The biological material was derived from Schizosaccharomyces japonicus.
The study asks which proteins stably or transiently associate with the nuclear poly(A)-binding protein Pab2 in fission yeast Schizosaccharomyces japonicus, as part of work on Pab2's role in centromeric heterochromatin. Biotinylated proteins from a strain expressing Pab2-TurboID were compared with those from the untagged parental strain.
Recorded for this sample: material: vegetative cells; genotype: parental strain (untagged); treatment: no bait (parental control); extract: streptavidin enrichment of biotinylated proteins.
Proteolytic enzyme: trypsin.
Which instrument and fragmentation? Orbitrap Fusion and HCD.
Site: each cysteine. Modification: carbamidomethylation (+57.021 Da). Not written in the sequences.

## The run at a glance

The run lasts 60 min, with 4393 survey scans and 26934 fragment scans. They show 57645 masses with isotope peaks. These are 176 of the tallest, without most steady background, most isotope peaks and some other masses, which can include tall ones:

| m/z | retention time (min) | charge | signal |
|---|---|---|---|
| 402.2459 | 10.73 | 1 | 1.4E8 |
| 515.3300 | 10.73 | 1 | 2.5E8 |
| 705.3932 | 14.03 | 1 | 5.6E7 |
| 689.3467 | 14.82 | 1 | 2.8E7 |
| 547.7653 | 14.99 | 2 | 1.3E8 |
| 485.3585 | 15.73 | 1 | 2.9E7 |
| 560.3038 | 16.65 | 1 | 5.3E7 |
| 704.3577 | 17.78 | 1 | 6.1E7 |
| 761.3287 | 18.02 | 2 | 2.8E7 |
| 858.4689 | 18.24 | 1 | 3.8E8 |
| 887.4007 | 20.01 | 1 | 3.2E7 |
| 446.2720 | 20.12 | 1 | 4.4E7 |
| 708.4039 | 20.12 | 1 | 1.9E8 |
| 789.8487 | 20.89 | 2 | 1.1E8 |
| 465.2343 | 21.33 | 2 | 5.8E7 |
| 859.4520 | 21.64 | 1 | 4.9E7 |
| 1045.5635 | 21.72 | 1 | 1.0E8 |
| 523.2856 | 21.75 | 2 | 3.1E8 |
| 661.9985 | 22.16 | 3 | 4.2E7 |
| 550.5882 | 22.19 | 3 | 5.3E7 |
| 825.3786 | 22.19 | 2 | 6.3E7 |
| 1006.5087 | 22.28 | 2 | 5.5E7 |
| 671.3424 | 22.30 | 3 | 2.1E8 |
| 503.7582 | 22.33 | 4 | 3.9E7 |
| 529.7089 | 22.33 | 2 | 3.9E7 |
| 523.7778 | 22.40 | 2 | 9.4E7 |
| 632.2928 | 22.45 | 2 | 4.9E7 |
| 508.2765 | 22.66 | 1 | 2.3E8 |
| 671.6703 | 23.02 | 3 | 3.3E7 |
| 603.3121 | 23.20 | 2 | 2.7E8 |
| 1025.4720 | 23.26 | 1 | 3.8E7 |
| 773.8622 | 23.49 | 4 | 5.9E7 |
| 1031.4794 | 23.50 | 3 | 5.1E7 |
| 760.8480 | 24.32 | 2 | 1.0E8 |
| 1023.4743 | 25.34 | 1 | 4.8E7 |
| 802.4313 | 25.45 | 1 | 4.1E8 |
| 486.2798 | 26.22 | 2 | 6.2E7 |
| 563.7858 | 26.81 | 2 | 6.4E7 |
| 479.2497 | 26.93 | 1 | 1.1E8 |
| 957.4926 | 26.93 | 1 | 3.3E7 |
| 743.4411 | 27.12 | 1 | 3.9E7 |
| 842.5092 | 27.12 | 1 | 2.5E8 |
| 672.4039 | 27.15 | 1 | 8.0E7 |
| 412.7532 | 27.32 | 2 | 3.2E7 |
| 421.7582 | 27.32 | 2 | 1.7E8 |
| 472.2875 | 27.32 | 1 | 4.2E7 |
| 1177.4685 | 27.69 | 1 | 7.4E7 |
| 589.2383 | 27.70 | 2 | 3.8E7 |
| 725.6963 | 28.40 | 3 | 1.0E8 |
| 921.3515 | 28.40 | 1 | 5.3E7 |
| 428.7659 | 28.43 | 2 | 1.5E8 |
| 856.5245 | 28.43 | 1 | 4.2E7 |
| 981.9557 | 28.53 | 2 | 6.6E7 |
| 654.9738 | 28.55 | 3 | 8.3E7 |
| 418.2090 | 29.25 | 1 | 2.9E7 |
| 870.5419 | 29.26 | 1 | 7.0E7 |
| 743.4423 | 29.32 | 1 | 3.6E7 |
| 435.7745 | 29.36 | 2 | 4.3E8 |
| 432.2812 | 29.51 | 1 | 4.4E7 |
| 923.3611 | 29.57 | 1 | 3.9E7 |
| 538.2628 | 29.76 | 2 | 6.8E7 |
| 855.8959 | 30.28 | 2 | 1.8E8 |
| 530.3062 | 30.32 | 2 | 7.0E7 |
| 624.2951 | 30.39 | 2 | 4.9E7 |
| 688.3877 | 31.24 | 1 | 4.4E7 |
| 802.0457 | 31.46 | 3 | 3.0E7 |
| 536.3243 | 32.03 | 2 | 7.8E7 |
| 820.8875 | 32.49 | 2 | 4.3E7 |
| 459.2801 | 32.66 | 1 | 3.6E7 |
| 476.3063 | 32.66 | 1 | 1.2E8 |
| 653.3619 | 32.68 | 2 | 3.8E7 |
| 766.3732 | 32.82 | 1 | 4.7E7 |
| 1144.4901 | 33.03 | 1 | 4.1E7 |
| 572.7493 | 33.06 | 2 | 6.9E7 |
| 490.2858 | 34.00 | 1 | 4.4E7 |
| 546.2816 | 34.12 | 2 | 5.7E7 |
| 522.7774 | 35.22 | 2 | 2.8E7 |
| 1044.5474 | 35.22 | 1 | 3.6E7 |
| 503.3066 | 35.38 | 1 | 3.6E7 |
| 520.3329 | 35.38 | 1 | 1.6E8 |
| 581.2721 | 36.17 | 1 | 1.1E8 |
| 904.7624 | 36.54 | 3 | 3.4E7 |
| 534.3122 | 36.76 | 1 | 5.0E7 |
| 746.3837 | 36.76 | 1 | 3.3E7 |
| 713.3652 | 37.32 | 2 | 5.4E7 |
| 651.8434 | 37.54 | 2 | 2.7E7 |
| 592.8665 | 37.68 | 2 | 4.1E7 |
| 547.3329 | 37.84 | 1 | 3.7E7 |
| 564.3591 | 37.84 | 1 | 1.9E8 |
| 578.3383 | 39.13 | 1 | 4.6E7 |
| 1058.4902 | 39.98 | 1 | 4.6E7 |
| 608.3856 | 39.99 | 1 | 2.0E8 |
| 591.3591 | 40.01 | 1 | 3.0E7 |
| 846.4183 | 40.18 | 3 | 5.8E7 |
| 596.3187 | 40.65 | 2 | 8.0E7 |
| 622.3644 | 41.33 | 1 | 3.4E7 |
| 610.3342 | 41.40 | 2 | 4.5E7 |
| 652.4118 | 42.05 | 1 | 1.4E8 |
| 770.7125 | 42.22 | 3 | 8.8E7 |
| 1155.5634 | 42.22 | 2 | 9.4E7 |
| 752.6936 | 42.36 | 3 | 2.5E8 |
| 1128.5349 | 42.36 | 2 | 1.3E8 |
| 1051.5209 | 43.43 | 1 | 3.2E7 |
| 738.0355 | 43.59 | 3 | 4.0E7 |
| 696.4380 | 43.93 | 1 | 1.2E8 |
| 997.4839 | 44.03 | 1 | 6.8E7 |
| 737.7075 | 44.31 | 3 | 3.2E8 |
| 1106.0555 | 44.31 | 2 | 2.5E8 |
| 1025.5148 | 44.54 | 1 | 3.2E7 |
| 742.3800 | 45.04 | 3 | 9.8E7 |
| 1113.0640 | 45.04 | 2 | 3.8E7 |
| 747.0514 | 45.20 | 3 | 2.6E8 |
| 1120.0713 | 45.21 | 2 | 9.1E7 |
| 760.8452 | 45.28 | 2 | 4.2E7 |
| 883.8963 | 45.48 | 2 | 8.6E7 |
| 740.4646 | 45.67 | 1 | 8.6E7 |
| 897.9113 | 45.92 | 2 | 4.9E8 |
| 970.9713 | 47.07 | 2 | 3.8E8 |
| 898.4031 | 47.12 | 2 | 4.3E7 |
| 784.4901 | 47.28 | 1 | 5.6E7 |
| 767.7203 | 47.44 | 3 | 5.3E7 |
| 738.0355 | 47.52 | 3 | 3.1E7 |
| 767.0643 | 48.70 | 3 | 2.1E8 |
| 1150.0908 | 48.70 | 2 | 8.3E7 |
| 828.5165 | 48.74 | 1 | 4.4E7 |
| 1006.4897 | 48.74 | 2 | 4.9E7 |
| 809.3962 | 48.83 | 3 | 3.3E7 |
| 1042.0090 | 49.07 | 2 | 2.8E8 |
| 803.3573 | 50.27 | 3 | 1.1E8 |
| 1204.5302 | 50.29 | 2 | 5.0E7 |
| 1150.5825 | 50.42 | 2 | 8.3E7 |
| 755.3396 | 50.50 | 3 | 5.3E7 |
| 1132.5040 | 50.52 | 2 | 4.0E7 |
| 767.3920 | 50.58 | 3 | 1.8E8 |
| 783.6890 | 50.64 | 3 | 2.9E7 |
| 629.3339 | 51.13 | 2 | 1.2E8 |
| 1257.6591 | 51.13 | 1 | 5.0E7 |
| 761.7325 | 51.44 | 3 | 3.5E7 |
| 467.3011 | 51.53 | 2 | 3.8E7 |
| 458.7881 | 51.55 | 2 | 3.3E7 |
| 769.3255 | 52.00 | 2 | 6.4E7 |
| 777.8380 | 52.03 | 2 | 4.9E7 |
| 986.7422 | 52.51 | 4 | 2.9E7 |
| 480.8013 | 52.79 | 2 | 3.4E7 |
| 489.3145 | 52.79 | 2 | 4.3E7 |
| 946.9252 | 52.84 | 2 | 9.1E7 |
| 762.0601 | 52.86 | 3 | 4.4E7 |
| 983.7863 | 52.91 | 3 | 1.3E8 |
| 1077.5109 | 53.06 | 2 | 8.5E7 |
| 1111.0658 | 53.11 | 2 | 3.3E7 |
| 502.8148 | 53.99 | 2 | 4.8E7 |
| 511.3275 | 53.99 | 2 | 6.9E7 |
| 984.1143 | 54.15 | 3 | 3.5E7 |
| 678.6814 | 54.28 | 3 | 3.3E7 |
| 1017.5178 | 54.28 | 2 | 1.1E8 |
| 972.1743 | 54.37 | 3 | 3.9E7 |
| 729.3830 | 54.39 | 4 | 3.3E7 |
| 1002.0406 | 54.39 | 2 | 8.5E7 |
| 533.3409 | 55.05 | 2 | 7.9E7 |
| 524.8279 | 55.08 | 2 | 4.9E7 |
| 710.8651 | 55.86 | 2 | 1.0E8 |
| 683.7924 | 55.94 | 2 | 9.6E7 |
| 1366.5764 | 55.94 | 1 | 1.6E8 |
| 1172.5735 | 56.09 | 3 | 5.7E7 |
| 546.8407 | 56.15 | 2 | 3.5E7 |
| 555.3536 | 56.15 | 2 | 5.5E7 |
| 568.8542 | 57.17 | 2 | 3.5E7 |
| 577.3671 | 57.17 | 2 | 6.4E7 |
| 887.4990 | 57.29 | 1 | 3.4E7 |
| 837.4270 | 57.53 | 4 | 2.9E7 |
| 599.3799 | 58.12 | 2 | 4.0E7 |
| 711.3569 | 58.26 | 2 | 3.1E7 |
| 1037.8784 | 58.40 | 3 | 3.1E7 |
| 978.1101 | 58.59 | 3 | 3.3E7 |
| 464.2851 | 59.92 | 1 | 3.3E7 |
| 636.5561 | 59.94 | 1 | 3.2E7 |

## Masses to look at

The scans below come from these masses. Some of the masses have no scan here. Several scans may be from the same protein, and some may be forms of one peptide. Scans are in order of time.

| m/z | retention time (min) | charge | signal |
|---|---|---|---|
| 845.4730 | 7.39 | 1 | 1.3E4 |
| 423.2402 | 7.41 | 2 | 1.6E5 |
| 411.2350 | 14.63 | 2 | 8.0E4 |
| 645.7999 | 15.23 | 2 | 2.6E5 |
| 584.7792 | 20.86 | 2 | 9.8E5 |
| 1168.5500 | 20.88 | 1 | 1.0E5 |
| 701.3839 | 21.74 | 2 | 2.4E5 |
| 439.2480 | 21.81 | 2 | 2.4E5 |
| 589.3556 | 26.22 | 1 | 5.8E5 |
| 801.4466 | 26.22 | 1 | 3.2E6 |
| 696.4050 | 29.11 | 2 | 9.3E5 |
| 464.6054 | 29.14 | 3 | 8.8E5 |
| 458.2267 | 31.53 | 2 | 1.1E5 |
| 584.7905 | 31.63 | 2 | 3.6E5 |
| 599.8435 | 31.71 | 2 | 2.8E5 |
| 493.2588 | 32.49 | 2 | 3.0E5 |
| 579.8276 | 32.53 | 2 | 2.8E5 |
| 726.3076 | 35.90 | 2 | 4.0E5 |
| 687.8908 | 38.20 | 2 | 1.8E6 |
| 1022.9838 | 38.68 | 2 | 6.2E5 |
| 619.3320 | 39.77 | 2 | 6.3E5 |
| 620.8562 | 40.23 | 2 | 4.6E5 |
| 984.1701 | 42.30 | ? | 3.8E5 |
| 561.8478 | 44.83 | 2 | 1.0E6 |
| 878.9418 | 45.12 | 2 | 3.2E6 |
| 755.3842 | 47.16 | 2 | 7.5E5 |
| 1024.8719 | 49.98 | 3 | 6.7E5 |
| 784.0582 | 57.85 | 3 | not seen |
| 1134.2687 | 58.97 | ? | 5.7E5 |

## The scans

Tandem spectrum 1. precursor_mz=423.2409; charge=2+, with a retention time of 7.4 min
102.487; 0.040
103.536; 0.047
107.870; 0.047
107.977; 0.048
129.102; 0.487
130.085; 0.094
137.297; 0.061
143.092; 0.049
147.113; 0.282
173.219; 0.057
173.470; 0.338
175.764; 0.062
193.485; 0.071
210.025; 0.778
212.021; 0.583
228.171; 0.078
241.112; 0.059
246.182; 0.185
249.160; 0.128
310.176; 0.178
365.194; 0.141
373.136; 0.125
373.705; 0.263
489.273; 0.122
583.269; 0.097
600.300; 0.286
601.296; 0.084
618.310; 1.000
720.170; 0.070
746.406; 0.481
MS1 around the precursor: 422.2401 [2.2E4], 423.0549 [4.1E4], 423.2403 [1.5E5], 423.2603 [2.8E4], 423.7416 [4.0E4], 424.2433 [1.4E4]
Best hit: VKENEVK (probable)
Matched peaks:
m/z 129.102: y(1)-H2O
m/z 130.085: y(1)-NH3
m/z 147.113: y(1)
m/z 228.171: b(2)
m/z 246.182: y(2)
m/z 365.194: y(6)-NH3 2+
m/z 373.136: int ENE
m/z 373.705: y(6) 2+
m/z 489.273: y(4)
m/z 583.269: b(5)-NH3
m/z 600.300: b(5)
m/z 618.310: y(5)
m/z 746.406: y(6)

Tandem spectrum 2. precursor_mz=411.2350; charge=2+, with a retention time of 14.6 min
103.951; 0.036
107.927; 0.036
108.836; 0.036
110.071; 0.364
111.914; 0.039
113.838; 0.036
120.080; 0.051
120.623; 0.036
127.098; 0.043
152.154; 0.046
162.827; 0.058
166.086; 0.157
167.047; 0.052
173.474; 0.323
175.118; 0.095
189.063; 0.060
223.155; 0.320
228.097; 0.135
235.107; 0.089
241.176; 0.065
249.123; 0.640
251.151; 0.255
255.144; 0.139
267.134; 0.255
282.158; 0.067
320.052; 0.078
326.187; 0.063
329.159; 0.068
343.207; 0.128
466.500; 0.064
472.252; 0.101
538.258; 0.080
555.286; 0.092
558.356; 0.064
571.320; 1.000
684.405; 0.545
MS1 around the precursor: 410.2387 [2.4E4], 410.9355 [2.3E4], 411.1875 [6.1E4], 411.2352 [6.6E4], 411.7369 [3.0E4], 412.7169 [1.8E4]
Best hit: HLVEAPR (probable)
Matched peaks:
m/z 110.071: imm. H
m/z 175.118: y(1)
m/z 223.155: a(2)
m/z 251.151: b(2)
m/z 255.144: y(2)-NH3
m/z 326.187: y(3)-NH3
m/z 343.207: y(3)
m/z 472.252: y(4)
m/z 571.320: y(5)
m/z 684.405: y(6)

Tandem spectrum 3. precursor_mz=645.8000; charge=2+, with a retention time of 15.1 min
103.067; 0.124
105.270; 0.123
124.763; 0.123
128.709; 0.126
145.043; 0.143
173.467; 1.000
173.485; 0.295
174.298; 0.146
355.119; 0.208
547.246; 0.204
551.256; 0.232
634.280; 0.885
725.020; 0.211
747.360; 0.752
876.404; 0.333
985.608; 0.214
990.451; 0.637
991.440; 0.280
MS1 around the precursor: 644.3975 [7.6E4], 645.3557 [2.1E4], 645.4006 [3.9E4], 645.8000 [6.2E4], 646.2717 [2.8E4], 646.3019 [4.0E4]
Best hit: ATQNEISGDEAR (probable)
Matched peaks:
m/z 547.246: y(5)
m/z 634.280: y(6)
m/z 747.360: y(7)
m/z 876.404: y(8)
m/z 990.451: y(9)

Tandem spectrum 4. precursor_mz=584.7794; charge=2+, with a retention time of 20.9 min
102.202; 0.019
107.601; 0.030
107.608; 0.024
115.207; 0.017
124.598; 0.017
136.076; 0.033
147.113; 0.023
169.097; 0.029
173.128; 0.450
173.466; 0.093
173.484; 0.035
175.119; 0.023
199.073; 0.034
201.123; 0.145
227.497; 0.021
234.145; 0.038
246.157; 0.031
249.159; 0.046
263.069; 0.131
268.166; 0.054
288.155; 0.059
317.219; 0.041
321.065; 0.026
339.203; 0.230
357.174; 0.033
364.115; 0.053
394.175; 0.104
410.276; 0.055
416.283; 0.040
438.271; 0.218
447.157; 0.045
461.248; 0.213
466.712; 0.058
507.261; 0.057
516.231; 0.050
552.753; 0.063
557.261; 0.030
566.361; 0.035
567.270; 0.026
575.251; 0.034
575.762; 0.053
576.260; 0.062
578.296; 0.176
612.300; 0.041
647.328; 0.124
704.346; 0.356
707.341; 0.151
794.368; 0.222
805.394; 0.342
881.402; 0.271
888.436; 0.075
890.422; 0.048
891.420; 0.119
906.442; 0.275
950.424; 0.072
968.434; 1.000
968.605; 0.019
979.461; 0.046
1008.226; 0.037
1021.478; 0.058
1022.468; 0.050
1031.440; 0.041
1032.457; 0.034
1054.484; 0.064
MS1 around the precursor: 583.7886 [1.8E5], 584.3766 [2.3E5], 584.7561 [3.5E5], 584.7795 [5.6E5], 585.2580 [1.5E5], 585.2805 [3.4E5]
Best hit: SLSSSEALCSK (confident)
Matched peaks:
m/z 147.113: y(1)
m/z 173.128: a(2)
m/z 201.123: b(2)
m/z 234.145: y(2)
m/z 288.155: b(3)
m/z 357.174: b(4)-H2O
m/z 394.175: y(3)
m/z 507.261: y(4)
m/z 576.260: prec-NH3 2+
m/z 578.296: y(5)
m/z 707.341: y(6)
m/z 794.368: y(7)
m/z 881.402: y(8)
m/z 950.424: y(9)-H2O
m/z 968.434: y(9)
Probable co-eluting peptide: M[Oxidation]DTTGWSQAR, charge 2, m/z 584.76; its peaks: y(1) 175.119, y(2) 246.157, b(2) 263.069, b(3) 364.115, y(4) 461.248, y(5) 647.328, y(6) 704.346, y(7) 805.394, y(8) 906.442

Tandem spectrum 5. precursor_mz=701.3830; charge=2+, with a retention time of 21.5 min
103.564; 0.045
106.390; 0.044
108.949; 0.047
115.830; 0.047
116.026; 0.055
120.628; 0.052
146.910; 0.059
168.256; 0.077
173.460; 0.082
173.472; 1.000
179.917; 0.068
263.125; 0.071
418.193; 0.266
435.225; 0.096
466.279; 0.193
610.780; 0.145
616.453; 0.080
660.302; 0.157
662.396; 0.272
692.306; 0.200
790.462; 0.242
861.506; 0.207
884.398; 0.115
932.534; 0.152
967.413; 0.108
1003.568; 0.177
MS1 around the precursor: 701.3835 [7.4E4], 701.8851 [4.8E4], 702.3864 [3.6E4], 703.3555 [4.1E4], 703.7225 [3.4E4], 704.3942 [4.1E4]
Best hit: VNNAAAAGAPVPPPR (probable)
Matched peaks:
m/z 466.279: y(4)
m/z 662.396: y(6)
m/z 790.462: y(8)
m/z 861.506: y(9)
m/z 932.534: y(10)
m/z 1003.568: y(11)

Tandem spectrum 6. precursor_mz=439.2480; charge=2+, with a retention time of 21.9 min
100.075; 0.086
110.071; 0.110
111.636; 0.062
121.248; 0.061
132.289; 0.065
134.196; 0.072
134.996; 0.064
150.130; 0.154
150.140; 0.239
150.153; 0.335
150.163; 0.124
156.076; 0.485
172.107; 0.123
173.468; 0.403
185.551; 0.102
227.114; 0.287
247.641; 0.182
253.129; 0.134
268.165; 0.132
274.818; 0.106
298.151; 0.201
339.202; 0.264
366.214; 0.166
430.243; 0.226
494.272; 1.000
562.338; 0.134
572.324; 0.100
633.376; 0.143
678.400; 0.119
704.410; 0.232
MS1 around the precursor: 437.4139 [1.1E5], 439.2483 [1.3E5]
Best hit: QAALPVAAH (confident)
Matched peaks:
m/z 110.071: imm. H
m/z 156.076: y(1)
m/z 172.107: a(2)
m/z 227.114: y(2)
m/z 247.641: y(5) 2+
m/z 253.129: b(3)-H2O
m/z 268.165: int PVA
m/z 298.151: y(3)
m/z 339.202: int PVAA
m/z 366.214: b(4)-H2O
m/z 430.243: prec-H2O 2+
m/z 494.272: y(5)
m/z 562.338: b(6)-H2O
m/z 633.376: b(7)-H2O
m/z 678.400: y(7)
m/z 704.410: b(8)-H2O

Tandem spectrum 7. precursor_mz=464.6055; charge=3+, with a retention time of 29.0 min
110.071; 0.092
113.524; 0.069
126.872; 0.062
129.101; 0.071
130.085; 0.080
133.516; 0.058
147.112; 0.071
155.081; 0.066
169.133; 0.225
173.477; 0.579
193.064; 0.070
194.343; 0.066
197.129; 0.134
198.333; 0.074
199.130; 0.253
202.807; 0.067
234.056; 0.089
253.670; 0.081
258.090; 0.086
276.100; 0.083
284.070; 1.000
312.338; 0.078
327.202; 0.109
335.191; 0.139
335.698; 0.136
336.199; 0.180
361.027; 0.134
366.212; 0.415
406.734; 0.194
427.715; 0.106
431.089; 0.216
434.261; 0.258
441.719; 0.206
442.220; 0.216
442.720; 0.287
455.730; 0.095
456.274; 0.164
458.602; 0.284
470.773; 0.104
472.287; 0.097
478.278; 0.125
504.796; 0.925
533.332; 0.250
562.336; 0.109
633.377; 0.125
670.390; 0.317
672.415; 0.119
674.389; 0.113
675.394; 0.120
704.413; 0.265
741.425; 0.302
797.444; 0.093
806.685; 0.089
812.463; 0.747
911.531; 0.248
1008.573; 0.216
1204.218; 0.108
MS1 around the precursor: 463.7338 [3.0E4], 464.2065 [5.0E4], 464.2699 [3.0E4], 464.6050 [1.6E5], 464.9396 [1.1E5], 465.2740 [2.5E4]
Relative to scan 6, this peptide measures about 514.31 Da heavier. Shifted by that mass, divided by the ion's charge: that scan's y(1) to 670.390 (y(6) here), y(2) to 741.425 (y(7) here), y(3) to 812.463 (y(8) here), y(5) to 1008.573 (y(10) here), y(5) 2+ to 504.796 (y(10) 2+ here).
Best hit: QAALPVAAHVVSTK (confident)
Matched peaks:
m/z 110.071: imm. H
m/z 129.101: y(1)-H2O
m/z 130.085: y(1)-NH3
m/z 147.112: y(1)
m/z 169.133: int PV-CO
m/z 197.129: int PV
m/z 335.191: y(3)
m/z 335.698: y(6) 2+
m/z 366.212: b(4)-H2O
m/z 406.734: y(8) 2+
m/z 434.261: y(4)
m/z 456.274: y(9) 2+
m/z 458.602: prec-H2O 3+
m/z 470.773: b(10)-H2O 2+
m/z 504.796: y(10) 2+
m/z 533.332: y(5)
m/z 562.336: b(6)-H2O
m/z 633.377: b(7)-H2O
m/z 670.390: y(6)
m/z 704.413: b(8)-H2O
m/z 741.425: y(7)
m/z 812.463: y(8)
m/z 911.531: y(9)
m/z 1008.573: y(10)

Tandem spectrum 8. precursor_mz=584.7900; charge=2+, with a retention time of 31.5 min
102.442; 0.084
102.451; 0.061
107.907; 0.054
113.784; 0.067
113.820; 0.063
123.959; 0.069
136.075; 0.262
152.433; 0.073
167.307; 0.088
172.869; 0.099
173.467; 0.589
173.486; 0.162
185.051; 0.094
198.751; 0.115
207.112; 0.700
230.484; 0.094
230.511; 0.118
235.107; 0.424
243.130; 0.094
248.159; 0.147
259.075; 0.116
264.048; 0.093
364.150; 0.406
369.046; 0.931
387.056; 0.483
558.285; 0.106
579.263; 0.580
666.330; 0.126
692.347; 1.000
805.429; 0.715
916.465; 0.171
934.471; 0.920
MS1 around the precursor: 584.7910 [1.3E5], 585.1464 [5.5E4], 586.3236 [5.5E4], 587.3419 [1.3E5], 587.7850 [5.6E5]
Best hit: AYEILSDETK (confident)
Matched peaks:
m/z 136.075: imm. Y
m/z 207.112: a(2)
m/z 235.107: b(2)
m/z 248.159: y(2)
m/z 364.150: b(3)
m/z 579.263: y(5)
m/z 692.347: y(6)
m/z 805.429: y(7)
m/z 916.465: y(8)-H2O
m/z 934.471: y(8)

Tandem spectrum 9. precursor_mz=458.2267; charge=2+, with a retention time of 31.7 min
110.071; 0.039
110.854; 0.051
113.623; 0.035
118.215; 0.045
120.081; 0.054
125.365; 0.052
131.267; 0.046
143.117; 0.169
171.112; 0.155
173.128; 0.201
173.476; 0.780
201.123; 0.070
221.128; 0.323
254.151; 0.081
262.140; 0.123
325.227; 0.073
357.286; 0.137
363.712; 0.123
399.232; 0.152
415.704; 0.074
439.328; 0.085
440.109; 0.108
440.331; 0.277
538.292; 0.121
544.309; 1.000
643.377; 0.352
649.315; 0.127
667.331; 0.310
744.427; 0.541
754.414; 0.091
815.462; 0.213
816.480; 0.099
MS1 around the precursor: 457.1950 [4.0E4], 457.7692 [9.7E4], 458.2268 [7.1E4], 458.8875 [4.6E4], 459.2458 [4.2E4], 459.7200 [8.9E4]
Best hit: TFEYLDK (possible)
Matched peaks:
m/z 120.081: imm. F
m/z 221.128: a(2)
m/z 262.140: y(2)
m/z 538.292: y(4)
m/z 649.315: y(5)-H2O
m/z 667.331: y(5)

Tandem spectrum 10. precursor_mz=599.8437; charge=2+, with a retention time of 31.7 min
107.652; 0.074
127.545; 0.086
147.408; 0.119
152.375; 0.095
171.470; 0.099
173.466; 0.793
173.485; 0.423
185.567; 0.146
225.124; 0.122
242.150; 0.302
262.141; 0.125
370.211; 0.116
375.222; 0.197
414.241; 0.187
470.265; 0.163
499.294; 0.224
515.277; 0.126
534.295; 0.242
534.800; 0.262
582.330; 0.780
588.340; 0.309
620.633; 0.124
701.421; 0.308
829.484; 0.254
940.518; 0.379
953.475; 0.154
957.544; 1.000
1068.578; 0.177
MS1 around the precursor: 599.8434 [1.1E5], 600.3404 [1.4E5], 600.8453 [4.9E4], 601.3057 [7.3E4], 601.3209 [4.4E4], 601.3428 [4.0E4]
Best hit: IQQQLNVLDK (confident)
Matched peaks:
m/z 225.124: b(2)-NH3
m/z 242.150: b(2)
m/z 262.141: y(2)
m/z 370.211: b(3)
m/z 375.222: y(3)
m/z 470.265: y(8)-H2O 2+
m/z 534.295: y(9)-H2O 2+
m/z 534.800: y(9)-H2O 2+ isotope
m/z 588.340: y(5)
m/z 701.421: y(6)
m/z 829.484: y(7)
m/z 940.518: y(8)-NH3
m/z 957.544: y(8)
m/z 1068.578: y(9)-NH3

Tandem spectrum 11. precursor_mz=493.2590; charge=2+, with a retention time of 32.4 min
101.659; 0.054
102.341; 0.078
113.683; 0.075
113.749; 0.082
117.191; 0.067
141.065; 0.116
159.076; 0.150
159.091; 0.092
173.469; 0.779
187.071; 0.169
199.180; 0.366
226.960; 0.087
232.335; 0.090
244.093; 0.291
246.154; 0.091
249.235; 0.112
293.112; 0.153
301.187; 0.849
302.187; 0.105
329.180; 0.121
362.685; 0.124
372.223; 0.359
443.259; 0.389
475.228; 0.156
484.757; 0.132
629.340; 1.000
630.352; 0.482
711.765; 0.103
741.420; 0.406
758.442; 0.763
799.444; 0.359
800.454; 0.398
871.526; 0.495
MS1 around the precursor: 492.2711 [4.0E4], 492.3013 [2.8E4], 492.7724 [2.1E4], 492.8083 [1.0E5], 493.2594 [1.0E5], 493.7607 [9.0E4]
Best hit: GEGLWAAPGK (confident)
Matched peaks:
m/z 159.076: a(2)
m/z 159.091: imm. W
m/z 187.071: b(2)
m/z 244.093: b(3)
m/z 301.187: y(3)
m/z 372.223: y(4)
m/z 443.259: y(5)
m/z 629.340: y(6)
m/z 799.444: y(8)

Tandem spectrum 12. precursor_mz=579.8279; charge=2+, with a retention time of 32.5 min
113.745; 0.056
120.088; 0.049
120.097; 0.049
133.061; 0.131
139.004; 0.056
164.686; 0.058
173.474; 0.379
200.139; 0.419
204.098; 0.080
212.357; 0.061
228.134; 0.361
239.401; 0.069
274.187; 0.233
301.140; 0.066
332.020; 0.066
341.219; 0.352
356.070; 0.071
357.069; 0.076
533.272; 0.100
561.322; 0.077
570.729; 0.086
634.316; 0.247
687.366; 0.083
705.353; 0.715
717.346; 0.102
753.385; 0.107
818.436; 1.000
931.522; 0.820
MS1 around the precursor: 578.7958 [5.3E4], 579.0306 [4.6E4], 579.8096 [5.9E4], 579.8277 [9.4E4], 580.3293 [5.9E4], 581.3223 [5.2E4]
Best hit: NIIIATGSDVR (confident)
Matched peaks:
m/z 200.139: a(2)
m/z 228.134: b(2)
m/z 274.187: y(2)
m/z 341.219: b(3)
m/z 533.272: y(5)
m/z 634.316: y(6)
m/z 705.353: y(7)
m/z 818.436: y(8)
m/z 931.522: y(9)

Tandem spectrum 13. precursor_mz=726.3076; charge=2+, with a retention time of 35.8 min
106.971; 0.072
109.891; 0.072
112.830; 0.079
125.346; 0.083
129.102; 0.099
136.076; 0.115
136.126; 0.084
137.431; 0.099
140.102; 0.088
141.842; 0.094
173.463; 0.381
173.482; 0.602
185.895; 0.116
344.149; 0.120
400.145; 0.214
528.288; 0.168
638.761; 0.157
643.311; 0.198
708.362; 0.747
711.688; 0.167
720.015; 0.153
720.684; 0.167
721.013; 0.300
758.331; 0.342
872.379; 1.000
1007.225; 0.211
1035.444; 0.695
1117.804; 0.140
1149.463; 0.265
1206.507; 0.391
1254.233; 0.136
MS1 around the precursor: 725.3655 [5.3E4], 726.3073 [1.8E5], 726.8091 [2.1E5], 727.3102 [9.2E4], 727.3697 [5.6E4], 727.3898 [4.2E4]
Best hit: ASSGNYNDDSFFK (confident)
Matched peaks:
m/z 129.102: y(1)-H2O
m/z 136.076: imm. Y
m/z 400.145: b(5)-NH3
m/z 528.288: y(4)
m/z 638.761: y(11)-NH3 2+
m/z 643.311: y(5)
m/z 758.331: y(6)
m/z 872.379: y(7)
m/z 1035.444: y(8)
m/z 1206.507: y(10)

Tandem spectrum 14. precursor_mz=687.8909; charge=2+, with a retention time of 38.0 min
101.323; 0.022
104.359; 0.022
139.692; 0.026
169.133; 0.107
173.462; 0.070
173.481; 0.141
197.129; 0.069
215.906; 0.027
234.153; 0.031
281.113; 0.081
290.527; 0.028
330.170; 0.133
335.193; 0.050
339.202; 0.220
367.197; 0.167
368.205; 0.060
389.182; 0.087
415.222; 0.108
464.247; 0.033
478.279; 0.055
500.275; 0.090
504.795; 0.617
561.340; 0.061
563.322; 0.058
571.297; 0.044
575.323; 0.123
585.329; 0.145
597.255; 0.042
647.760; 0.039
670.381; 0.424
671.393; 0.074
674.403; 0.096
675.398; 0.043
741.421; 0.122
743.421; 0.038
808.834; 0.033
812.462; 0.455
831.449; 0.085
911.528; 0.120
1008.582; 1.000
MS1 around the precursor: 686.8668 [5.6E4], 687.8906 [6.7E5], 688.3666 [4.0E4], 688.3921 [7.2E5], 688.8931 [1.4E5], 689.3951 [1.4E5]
Compared with scan 7, the neutral mass is about 17.03 Da lighter. The peaks in common include scan 7's y(3), y(6), y(7), y(8), y(9), y(10) and y(10) 2+.
Best hit: [Gln->pyro-Glu]-QAALPVAAHVVSTK (confident)
Matched peaks:
m/z 169.133: int PV-CO
m/z 197.129: int PV
m/z 335.193: y(3)
m/z 339.202: a(4)
m/z 367.197: b(4)
m/z 464.247: b(5)
m/z 504.795: y(10) 2+
m/z 561.340: y(11) 2+
m/z 563.322: b(6)
m/z 670.381: y(6)
m/z 741.421: y(7)
m/z 812.462: y(8)
m/z 911.528: y(9)
m/z 1008.582: y(10)

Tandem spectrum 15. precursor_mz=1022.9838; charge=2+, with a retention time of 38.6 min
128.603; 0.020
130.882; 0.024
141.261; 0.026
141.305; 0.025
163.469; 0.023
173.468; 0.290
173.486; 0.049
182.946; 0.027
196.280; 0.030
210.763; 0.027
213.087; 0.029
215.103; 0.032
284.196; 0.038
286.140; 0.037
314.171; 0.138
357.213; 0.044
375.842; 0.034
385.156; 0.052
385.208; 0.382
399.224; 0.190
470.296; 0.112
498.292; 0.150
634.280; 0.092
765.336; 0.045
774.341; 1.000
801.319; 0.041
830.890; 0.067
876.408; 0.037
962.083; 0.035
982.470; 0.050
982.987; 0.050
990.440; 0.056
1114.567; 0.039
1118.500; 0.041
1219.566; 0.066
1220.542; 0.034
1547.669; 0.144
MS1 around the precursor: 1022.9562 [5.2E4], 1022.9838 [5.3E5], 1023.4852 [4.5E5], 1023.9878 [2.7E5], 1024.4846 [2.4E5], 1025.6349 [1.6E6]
Compared with scan 3, the neutral mass is about 754.37 Da heavier. Recurring here: that scan's y(6), y(8) and y(9).
Best hit: VDVAIPCATQNEISGDEAR (confident)
Matched peaks:
m/z 215.103: b(2)
m/z 284.196: int VAI
m/z 286.140: int DVA
m/z 314.171: b(3)
m/z 357.213: a(4)
m/z 385.208: b(4)
m/z 399.224: int DVAI
m/z 470.296: a(5)
m/z 498.292: b(5)
m/z 634.280: y(6)
m/z 765.336: y(14)-H2O 2+
m/z 774.341: y(14) 2+
m/z 830.890: y(15) 2+
m/z 876.408: y(8)
m/z 990.440: y(9)
m/z 1118.500: y(10)
m/z 1219.566: y(11)
m/z 1547.669: y(14)

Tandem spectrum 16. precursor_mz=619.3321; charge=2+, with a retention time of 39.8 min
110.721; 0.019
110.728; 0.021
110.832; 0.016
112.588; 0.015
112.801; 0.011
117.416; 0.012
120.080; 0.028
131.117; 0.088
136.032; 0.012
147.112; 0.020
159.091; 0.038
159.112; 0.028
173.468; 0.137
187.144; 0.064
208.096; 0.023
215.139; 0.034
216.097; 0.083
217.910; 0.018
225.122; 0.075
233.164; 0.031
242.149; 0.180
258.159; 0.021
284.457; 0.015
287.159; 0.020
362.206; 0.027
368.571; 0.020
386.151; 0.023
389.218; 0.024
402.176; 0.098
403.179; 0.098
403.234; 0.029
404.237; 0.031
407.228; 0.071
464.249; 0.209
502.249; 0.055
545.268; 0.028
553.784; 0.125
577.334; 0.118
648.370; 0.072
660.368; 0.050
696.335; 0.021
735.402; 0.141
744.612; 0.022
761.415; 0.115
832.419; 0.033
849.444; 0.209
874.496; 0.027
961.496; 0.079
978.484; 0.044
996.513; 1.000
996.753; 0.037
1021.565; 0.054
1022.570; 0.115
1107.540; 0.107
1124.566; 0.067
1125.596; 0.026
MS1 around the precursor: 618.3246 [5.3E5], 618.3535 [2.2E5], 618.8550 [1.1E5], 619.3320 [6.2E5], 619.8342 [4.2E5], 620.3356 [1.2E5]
Best hit: IQFNSALGPYK (confident)
Matched peaks:
m/z 120.080: imm. F
m/z 147.112: y(1)
m/z 225.122: b(2)-NH3
m/z 242.149: b(2)
m/z 389.218: b(3)
m/z 407.228: y(3)
m/z 464.249: y(4)
m/z 553.784: y(10)-H2O 2+
m/z 577.334: y(5)
m/z 648.370: y(6)
m/z 735.402: y(7)
m/z 832.419: y(8)-NH3
m/z 849.444: y(8)
m/z 996.513: y(9)
m/z 1107.540: y(10)-NH3
m/z 1124.566: y(10)

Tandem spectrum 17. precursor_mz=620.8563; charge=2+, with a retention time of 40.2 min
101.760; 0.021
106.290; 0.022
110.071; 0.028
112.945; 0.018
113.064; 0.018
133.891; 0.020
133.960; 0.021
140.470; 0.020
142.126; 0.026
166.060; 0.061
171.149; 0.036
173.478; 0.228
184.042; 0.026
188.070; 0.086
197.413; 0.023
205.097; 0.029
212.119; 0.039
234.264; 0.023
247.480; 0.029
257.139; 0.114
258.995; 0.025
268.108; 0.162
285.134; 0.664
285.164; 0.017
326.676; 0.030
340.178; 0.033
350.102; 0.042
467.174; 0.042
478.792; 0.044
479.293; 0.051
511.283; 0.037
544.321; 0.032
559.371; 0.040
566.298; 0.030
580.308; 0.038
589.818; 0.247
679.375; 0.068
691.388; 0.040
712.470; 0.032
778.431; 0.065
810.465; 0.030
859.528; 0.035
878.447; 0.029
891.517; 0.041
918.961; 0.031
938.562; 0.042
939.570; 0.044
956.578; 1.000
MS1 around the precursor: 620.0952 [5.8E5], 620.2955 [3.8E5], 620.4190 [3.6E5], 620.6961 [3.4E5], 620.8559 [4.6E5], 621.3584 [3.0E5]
Best hit: FHPSVNLSVLK (probable)
Matched peaks:
m/z 110.071: imm. H
m/z 257.139: a(2)
m/z 285.134: b(2)
m/z 478.792: y(9) 2+
m/z 479.293: y(9) 2+ isotope
m/z 511.283: int PSVNL
m/z 859.528: y(8)
m/z 938.562: y(9)-H2O
m/z 939.570: y(9)-H2O isotope
m/z 956.578: y(9)

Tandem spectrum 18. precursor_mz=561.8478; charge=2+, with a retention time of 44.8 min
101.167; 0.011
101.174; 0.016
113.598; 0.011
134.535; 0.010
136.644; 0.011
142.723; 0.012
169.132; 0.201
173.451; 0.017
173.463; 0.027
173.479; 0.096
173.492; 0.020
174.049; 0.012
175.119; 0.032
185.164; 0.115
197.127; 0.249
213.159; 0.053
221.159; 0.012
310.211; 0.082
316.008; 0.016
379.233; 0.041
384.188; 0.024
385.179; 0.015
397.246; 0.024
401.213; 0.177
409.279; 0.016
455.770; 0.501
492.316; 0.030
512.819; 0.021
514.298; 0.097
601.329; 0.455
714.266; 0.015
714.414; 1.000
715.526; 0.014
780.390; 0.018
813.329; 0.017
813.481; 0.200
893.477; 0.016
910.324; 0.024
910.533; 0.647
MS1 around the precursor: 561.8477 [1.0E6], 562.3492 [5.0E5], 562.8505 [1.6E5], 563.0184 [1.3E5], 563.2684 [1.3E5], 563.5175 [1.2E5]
Best hit: VLPVISIPER (confident)
Matched peaks:
m/z 169.132: int PV-CO
m/z 175.119: y(1)
m/z 185.164: a(2)
m/z 197.127: int PV
m/z 213.159: b(2)
m/z 310.211: b(3)
m/z 384.188: y(3)-NH3
m/z 397.246: int PVIS
m/z 401.213: y(3)
m/z 409.279: b(4)
m/z 455.770: y(8) 2+
m/z 514.298: y(4)
m/z 601.329: y(5)
m/z 714.414: y(6)
m/z 813.481: y(7)
m/z 910.533: y(8)

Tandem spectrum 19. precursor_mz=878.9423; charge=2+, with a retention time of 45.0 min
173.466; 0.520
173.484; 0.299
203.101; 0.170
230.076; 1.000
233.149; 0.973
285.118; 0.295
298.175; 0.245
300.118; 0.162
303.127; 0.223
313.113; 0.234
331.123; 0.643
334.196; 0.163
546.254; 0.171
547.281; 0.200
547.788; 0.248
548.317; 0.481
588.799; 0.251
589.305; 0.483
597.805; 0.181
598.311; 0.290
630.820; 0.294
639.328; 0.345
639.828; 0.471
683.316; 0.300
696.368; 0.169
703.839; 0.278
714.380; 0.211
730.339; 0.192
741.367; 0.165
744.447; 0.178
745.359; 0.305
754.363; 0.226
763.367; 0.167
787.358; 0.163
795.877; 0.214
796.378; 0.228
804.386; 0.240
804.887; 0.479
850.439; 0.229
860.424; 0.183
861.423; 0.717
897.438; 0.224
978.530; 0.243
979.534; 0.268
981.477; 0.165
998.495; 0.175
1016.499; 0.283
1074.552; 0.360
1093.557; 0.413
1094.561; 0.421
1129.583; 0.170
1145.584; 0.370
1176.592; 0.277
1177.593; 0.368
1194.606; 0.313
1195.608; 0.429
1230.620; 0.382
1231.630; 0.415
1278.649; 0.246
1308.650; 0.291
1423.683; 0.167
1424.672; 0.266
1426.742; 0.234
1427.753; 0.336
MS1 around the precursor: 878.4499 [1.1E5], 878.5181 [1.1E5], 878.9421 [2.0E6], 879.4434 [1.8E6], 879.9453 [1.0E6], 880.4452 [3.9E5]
Best hit: DNTPVTLHPVAYDTTI (confident)
Matched peaks:
m/z 203.101: int TT
m/z 230.076: b(2)
m/z 233.149: y(2)
m/z 298.175: int TPV
m/z 303.127: a(3)
m/z 313.113: b(3)-H2O
m/z 331.123: b(3)
m/z 334.196: y(3)
m/z 546.254: int PVAYD
m/z 548.317: int PVTLH
m/z 683.316: y(6)
m/z 741.367: b(7)
m/z 804.386: b(15)-H2O 2+
m/z 860.424: b(8)-H2O
m/z 861.423: y(8)-H2O
m/z 998.495: y(9)-H2O
m/z 1016.499: y(9)
m/z 1074.552: b(10)
m/z 1129.583: y(10)
m/z 1145.584: b(11)
m/z 1230.620: y(11)
m/z 1231.630: y(11) isotope
m/z 1308.650: b(12)
m/z 1423.683: b(13)
m/z 1426.742: y(13)
m/z 1427.753: y(13) isotope

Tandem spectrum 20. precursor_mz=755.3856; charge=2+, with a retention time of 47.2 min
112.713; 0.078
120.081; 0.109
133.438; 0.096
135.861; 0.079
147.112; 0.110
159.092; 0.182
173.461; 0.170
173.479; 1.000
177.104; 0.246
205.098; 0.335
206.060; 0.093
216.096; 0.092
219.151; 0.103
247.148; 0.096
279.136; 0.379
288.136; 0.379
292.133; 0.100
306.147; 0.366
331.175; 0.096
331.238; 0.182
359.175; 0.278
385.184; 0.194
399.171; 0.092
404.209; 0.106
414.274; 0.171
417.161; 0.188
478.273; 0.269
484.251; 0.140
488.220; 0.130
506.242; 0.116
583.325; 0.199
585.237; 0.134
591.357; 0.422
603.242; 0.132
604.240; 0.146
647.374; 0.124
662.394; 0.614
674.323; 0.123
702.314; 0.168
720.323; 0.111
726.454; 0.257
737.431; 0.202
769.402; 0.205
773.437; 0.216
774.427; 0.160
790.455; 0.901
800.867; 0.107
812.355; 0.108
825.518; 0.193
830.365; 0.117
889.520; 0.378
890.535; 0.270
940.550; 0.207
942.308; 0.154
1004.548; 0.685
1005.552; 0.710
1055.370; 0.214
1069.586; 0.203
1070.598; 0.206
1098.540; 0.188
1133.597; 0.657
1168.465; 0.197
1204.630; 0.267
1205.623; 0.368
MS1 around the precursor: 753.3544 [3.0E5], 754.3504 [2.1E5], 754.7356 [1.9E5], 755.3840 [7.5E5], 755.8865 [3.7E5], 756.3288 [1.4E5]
Best hit: GFTAEDVQAIM[Oxidation]ALK (confident)
Matched peaks:
m/z 120.081: imm. F
m/z 147.112: y(1)
m/z 177.104: a(2)
m/z 205.098: b(2)
m/z 288.136: b(3)-H2O
m/z 306.147: b(3)
m/z 331.238: y(3)
m/z 359.175: b(4)-H2O
m/z 414.274: y(4)-CH4SO
m/z 417.161: int TAED
m/z 478.273: y(4)
m/z 488.220: b(5)-H2O
m/z 591.357: y(5)
m/z 603.242: b(6)-H2O
m/z 662.394: y(6)
m/z 702.314: b(7)-H2O
m/z 720.323: b(7)
m/z 726.454: y(7)-CH4SO
m/z 773.437: y(7)-NH3
m/z 790.455: y(7)
m/z 825.518: y(8)-CH4SO
m/z 830.365: b(8)-H2O
m/z 889.520: y(8)
m/z 940.550: y(9)-CH4SO
m/z 1004.548: y(9)
m/z 1005.552: y(9) isotope
m/z 1133.597: y(10)
m/z 1204.630: y(11)
m/z 1205.623: y(11) isotope

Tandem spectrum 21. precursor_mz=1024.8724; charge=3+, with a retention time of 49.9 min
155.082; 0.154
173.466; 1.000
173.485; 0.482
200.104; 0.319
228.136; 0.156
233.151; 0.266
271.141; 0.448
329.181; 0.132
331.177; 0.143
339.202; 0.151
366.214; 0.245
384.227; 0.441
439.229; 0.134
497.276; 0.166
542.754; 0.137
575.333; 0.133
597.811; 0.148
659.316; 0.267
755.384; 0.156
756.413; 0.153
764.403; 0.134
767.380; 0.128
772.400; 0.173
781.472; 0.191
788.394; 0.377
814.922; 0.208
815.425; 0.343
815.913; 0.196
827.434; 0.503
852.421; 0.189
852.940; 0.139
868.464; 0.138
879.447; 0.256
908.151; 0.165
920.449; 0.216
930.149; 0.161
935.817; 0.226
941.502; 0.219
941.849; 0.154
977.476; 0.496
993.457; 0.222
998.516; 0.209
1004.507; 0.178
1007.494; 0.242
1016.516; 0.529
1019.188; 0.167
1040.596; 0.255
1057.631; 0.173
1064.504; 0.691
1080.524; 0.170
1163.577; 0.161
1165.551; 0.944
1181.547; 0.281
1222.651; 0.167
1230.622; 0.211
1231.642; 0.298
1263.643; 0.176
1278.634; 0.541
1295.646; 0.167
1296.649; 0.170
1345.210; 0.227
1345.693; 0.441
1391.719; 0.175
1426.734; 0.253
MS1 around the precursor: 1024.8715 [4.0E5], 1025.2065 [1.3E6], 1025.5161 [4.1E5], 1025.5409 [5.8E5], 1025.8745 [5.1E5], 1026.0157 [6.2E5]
Best hit: QAALPVAAHVVSTEGNTPVTLHPVAYDTTI (probable)
Matched peaks:
m/z 200.104: b(2)
m/z 233.151: y(2)
m/z 271.141: b(3)
m/z 339.202: int PVAA
m/z 366.214: b(4)-H2O
m/z 384.227: b(4)
m/z 575.333: int PVAAHV
m/z 764.403: y(14) 2+
m/z 814.922: b(17)-H2O 2+
m/z 815.425: b(17)-NH3 2+
m/z 879.447: y(8)
m/z 941.502: b(10)-NH3
m/z 1016.516: y(9)
m/z 1019.188: prec-NH3 3+
m/z 1040.596: b(11)-NH3
m/z 1057.631: b(11)
m/z 1222.651: b(25)-NH3 2+
m/z 1230.622: y(11)
m/z 1296.649: y(25) 2+
m/z 1345.210: y(26) 2+
m/z 1426.734: y(13)

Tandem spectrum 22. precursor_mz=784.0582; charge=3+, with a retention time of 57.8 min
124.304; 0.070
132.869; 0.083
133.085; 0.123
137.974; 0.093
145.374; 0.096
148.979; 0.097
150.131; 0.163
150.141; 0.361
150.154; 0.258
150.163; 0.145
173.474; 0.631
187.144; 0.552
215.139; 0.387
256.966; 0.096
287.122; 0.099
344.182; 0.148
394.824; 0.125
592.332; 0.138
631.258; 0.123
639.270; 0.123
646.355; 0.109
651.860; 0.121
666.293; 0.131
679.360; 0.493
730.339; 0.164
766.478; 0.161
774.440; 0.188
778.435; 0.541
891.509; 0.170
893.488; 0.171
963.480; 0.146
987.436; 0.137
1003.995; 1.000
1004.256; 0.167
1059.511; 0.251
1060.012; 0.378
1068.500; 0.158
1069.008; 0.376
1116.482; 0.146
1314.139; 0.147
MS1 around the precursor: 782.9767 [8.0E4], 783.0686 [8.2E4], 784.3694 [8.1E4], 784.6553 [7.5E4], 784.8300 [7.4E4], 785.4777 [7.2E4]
Best hit: TLEPEFHQAYNELVSSLGTSK (probable)
Matched peaks:
m/z 187.144: a(2)
m/z 215.139: b(2)
m/z 344.182: b(3)
m/z 592.332: y(6)
m/z 679.360: y(7)
m/z 730.339: b(12) 2+
m/z 778.435: y(8)
m/z 891.509: y(9)
m/z 1003.995: y(18) 2+
m/z 1059.511: y(19)-H2O 2+
m/z 1060.012: y(19)-NH3 2+
m/z 1068.500: y(19) 2+
m/z 1069.008: y(19) 2+ isotope

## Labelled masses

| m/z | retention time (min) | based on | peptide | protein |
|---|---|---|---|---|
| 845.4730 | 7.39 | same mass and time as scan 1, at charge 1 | VKENEVK | rpl21b |
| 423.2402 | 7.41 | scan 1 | VKENEVK | rpl21b |
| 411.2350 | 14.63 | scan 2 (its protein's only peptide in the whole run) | HLVEAPR | rlp7 (rests on one peptide) |
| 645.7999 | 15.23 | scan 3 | ATQNEISGDEAR | gdh1 |
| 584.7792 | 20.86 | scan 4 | SLSSSEALCSK | gdh1 |
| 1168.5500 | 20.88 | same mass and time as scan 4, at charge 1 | SLSSSEALCSK | gdh1 |
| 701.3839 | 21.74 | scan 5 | VNNAAAAGAPVPPPR | yop1 |
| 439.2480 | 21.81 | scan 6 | QAALPVAAH | rpl21b |
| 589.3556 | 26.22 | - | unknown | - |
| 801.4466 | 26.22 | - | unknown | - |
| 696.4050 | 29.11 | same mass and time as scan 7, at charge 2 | QAALPVAAHVVSTK | rpl21b |
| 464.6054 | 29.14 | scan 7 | QAALPVAAHVVSTK | rpl21b |
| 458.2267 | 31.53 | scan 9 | TFEYLDK (uncertain) | zuo1, if the peptide is right |
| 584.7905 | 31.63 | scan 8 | AYEILSDETK | zuo1 |
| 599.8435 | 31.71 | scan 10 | IQQQLNVLDK | yop1 |
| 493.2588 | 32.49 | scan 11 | GEGLWAAPGK | gdh1 |
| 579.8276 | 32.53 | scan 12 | NIIIATGSDVR | dld1 |
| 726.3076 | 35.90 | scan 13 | ASSGNYNDDSFFK | zuo1 |
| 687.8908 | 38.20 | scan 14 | [Gln->pyro-Glu]-QAALPVAAHVVSTK | rpl21b |
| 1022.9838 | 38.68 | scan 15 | VDVAIPCATQNEISGDEAR | gdh1 |
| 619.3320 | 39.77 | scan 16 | IQFNSALGPYK | gdh1 |
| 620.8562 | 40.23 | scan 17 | FHPSVNLSVLK | gdh1 |
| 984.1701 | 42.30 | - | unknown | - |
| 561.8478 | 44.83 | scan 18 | VLPVISIPER | gdh1 |
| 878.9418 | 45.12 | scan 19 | DNTPVTLHPVAYDTTI | rpl21b |
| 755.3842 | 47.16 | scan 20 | GFTAEDVQAIM[Oxidation]ALK | gdh1 |
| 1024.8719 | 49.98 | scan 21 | QAALPVAAHVVSTEGNTPVTLHPVAYDTTI | a variant or close relative of rpl21b |
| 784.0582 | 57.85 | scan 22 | TLEPEFHQAYNELVSSLGTSK | gdh1 |
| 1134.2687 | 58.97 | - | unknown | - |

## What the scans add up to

- Scans 1, 6, 7, 14, 19 and 21: 5 peptides of 60S ribosomal protein L21 (rpl21b, B6JXL3) or of its close relatives.
- Scans 3, 4, 11, 15, 16, 17, 18, 20 and 22: 9 peptides of Glutamate dehydrogenase (gdh1, B6K3S5). These scans cover residues 7-27, 38-47, 70-80, 85-95, 266-279, 284-294, 310-328 and 361-370 of its 454 residues.
- Scans 5 and 10: 2 peptides of Protein YOP1 (yop1, B6K529). These scans cover residues 7-16 and 156-170 of its 191 residues.
- Scans 8 and 13: 2 peptides of Zuotin (zuo1, B6K3B0). These scans cover residues 131-143 and 148-157 of its 442 residues. Scan 9 may belong here too.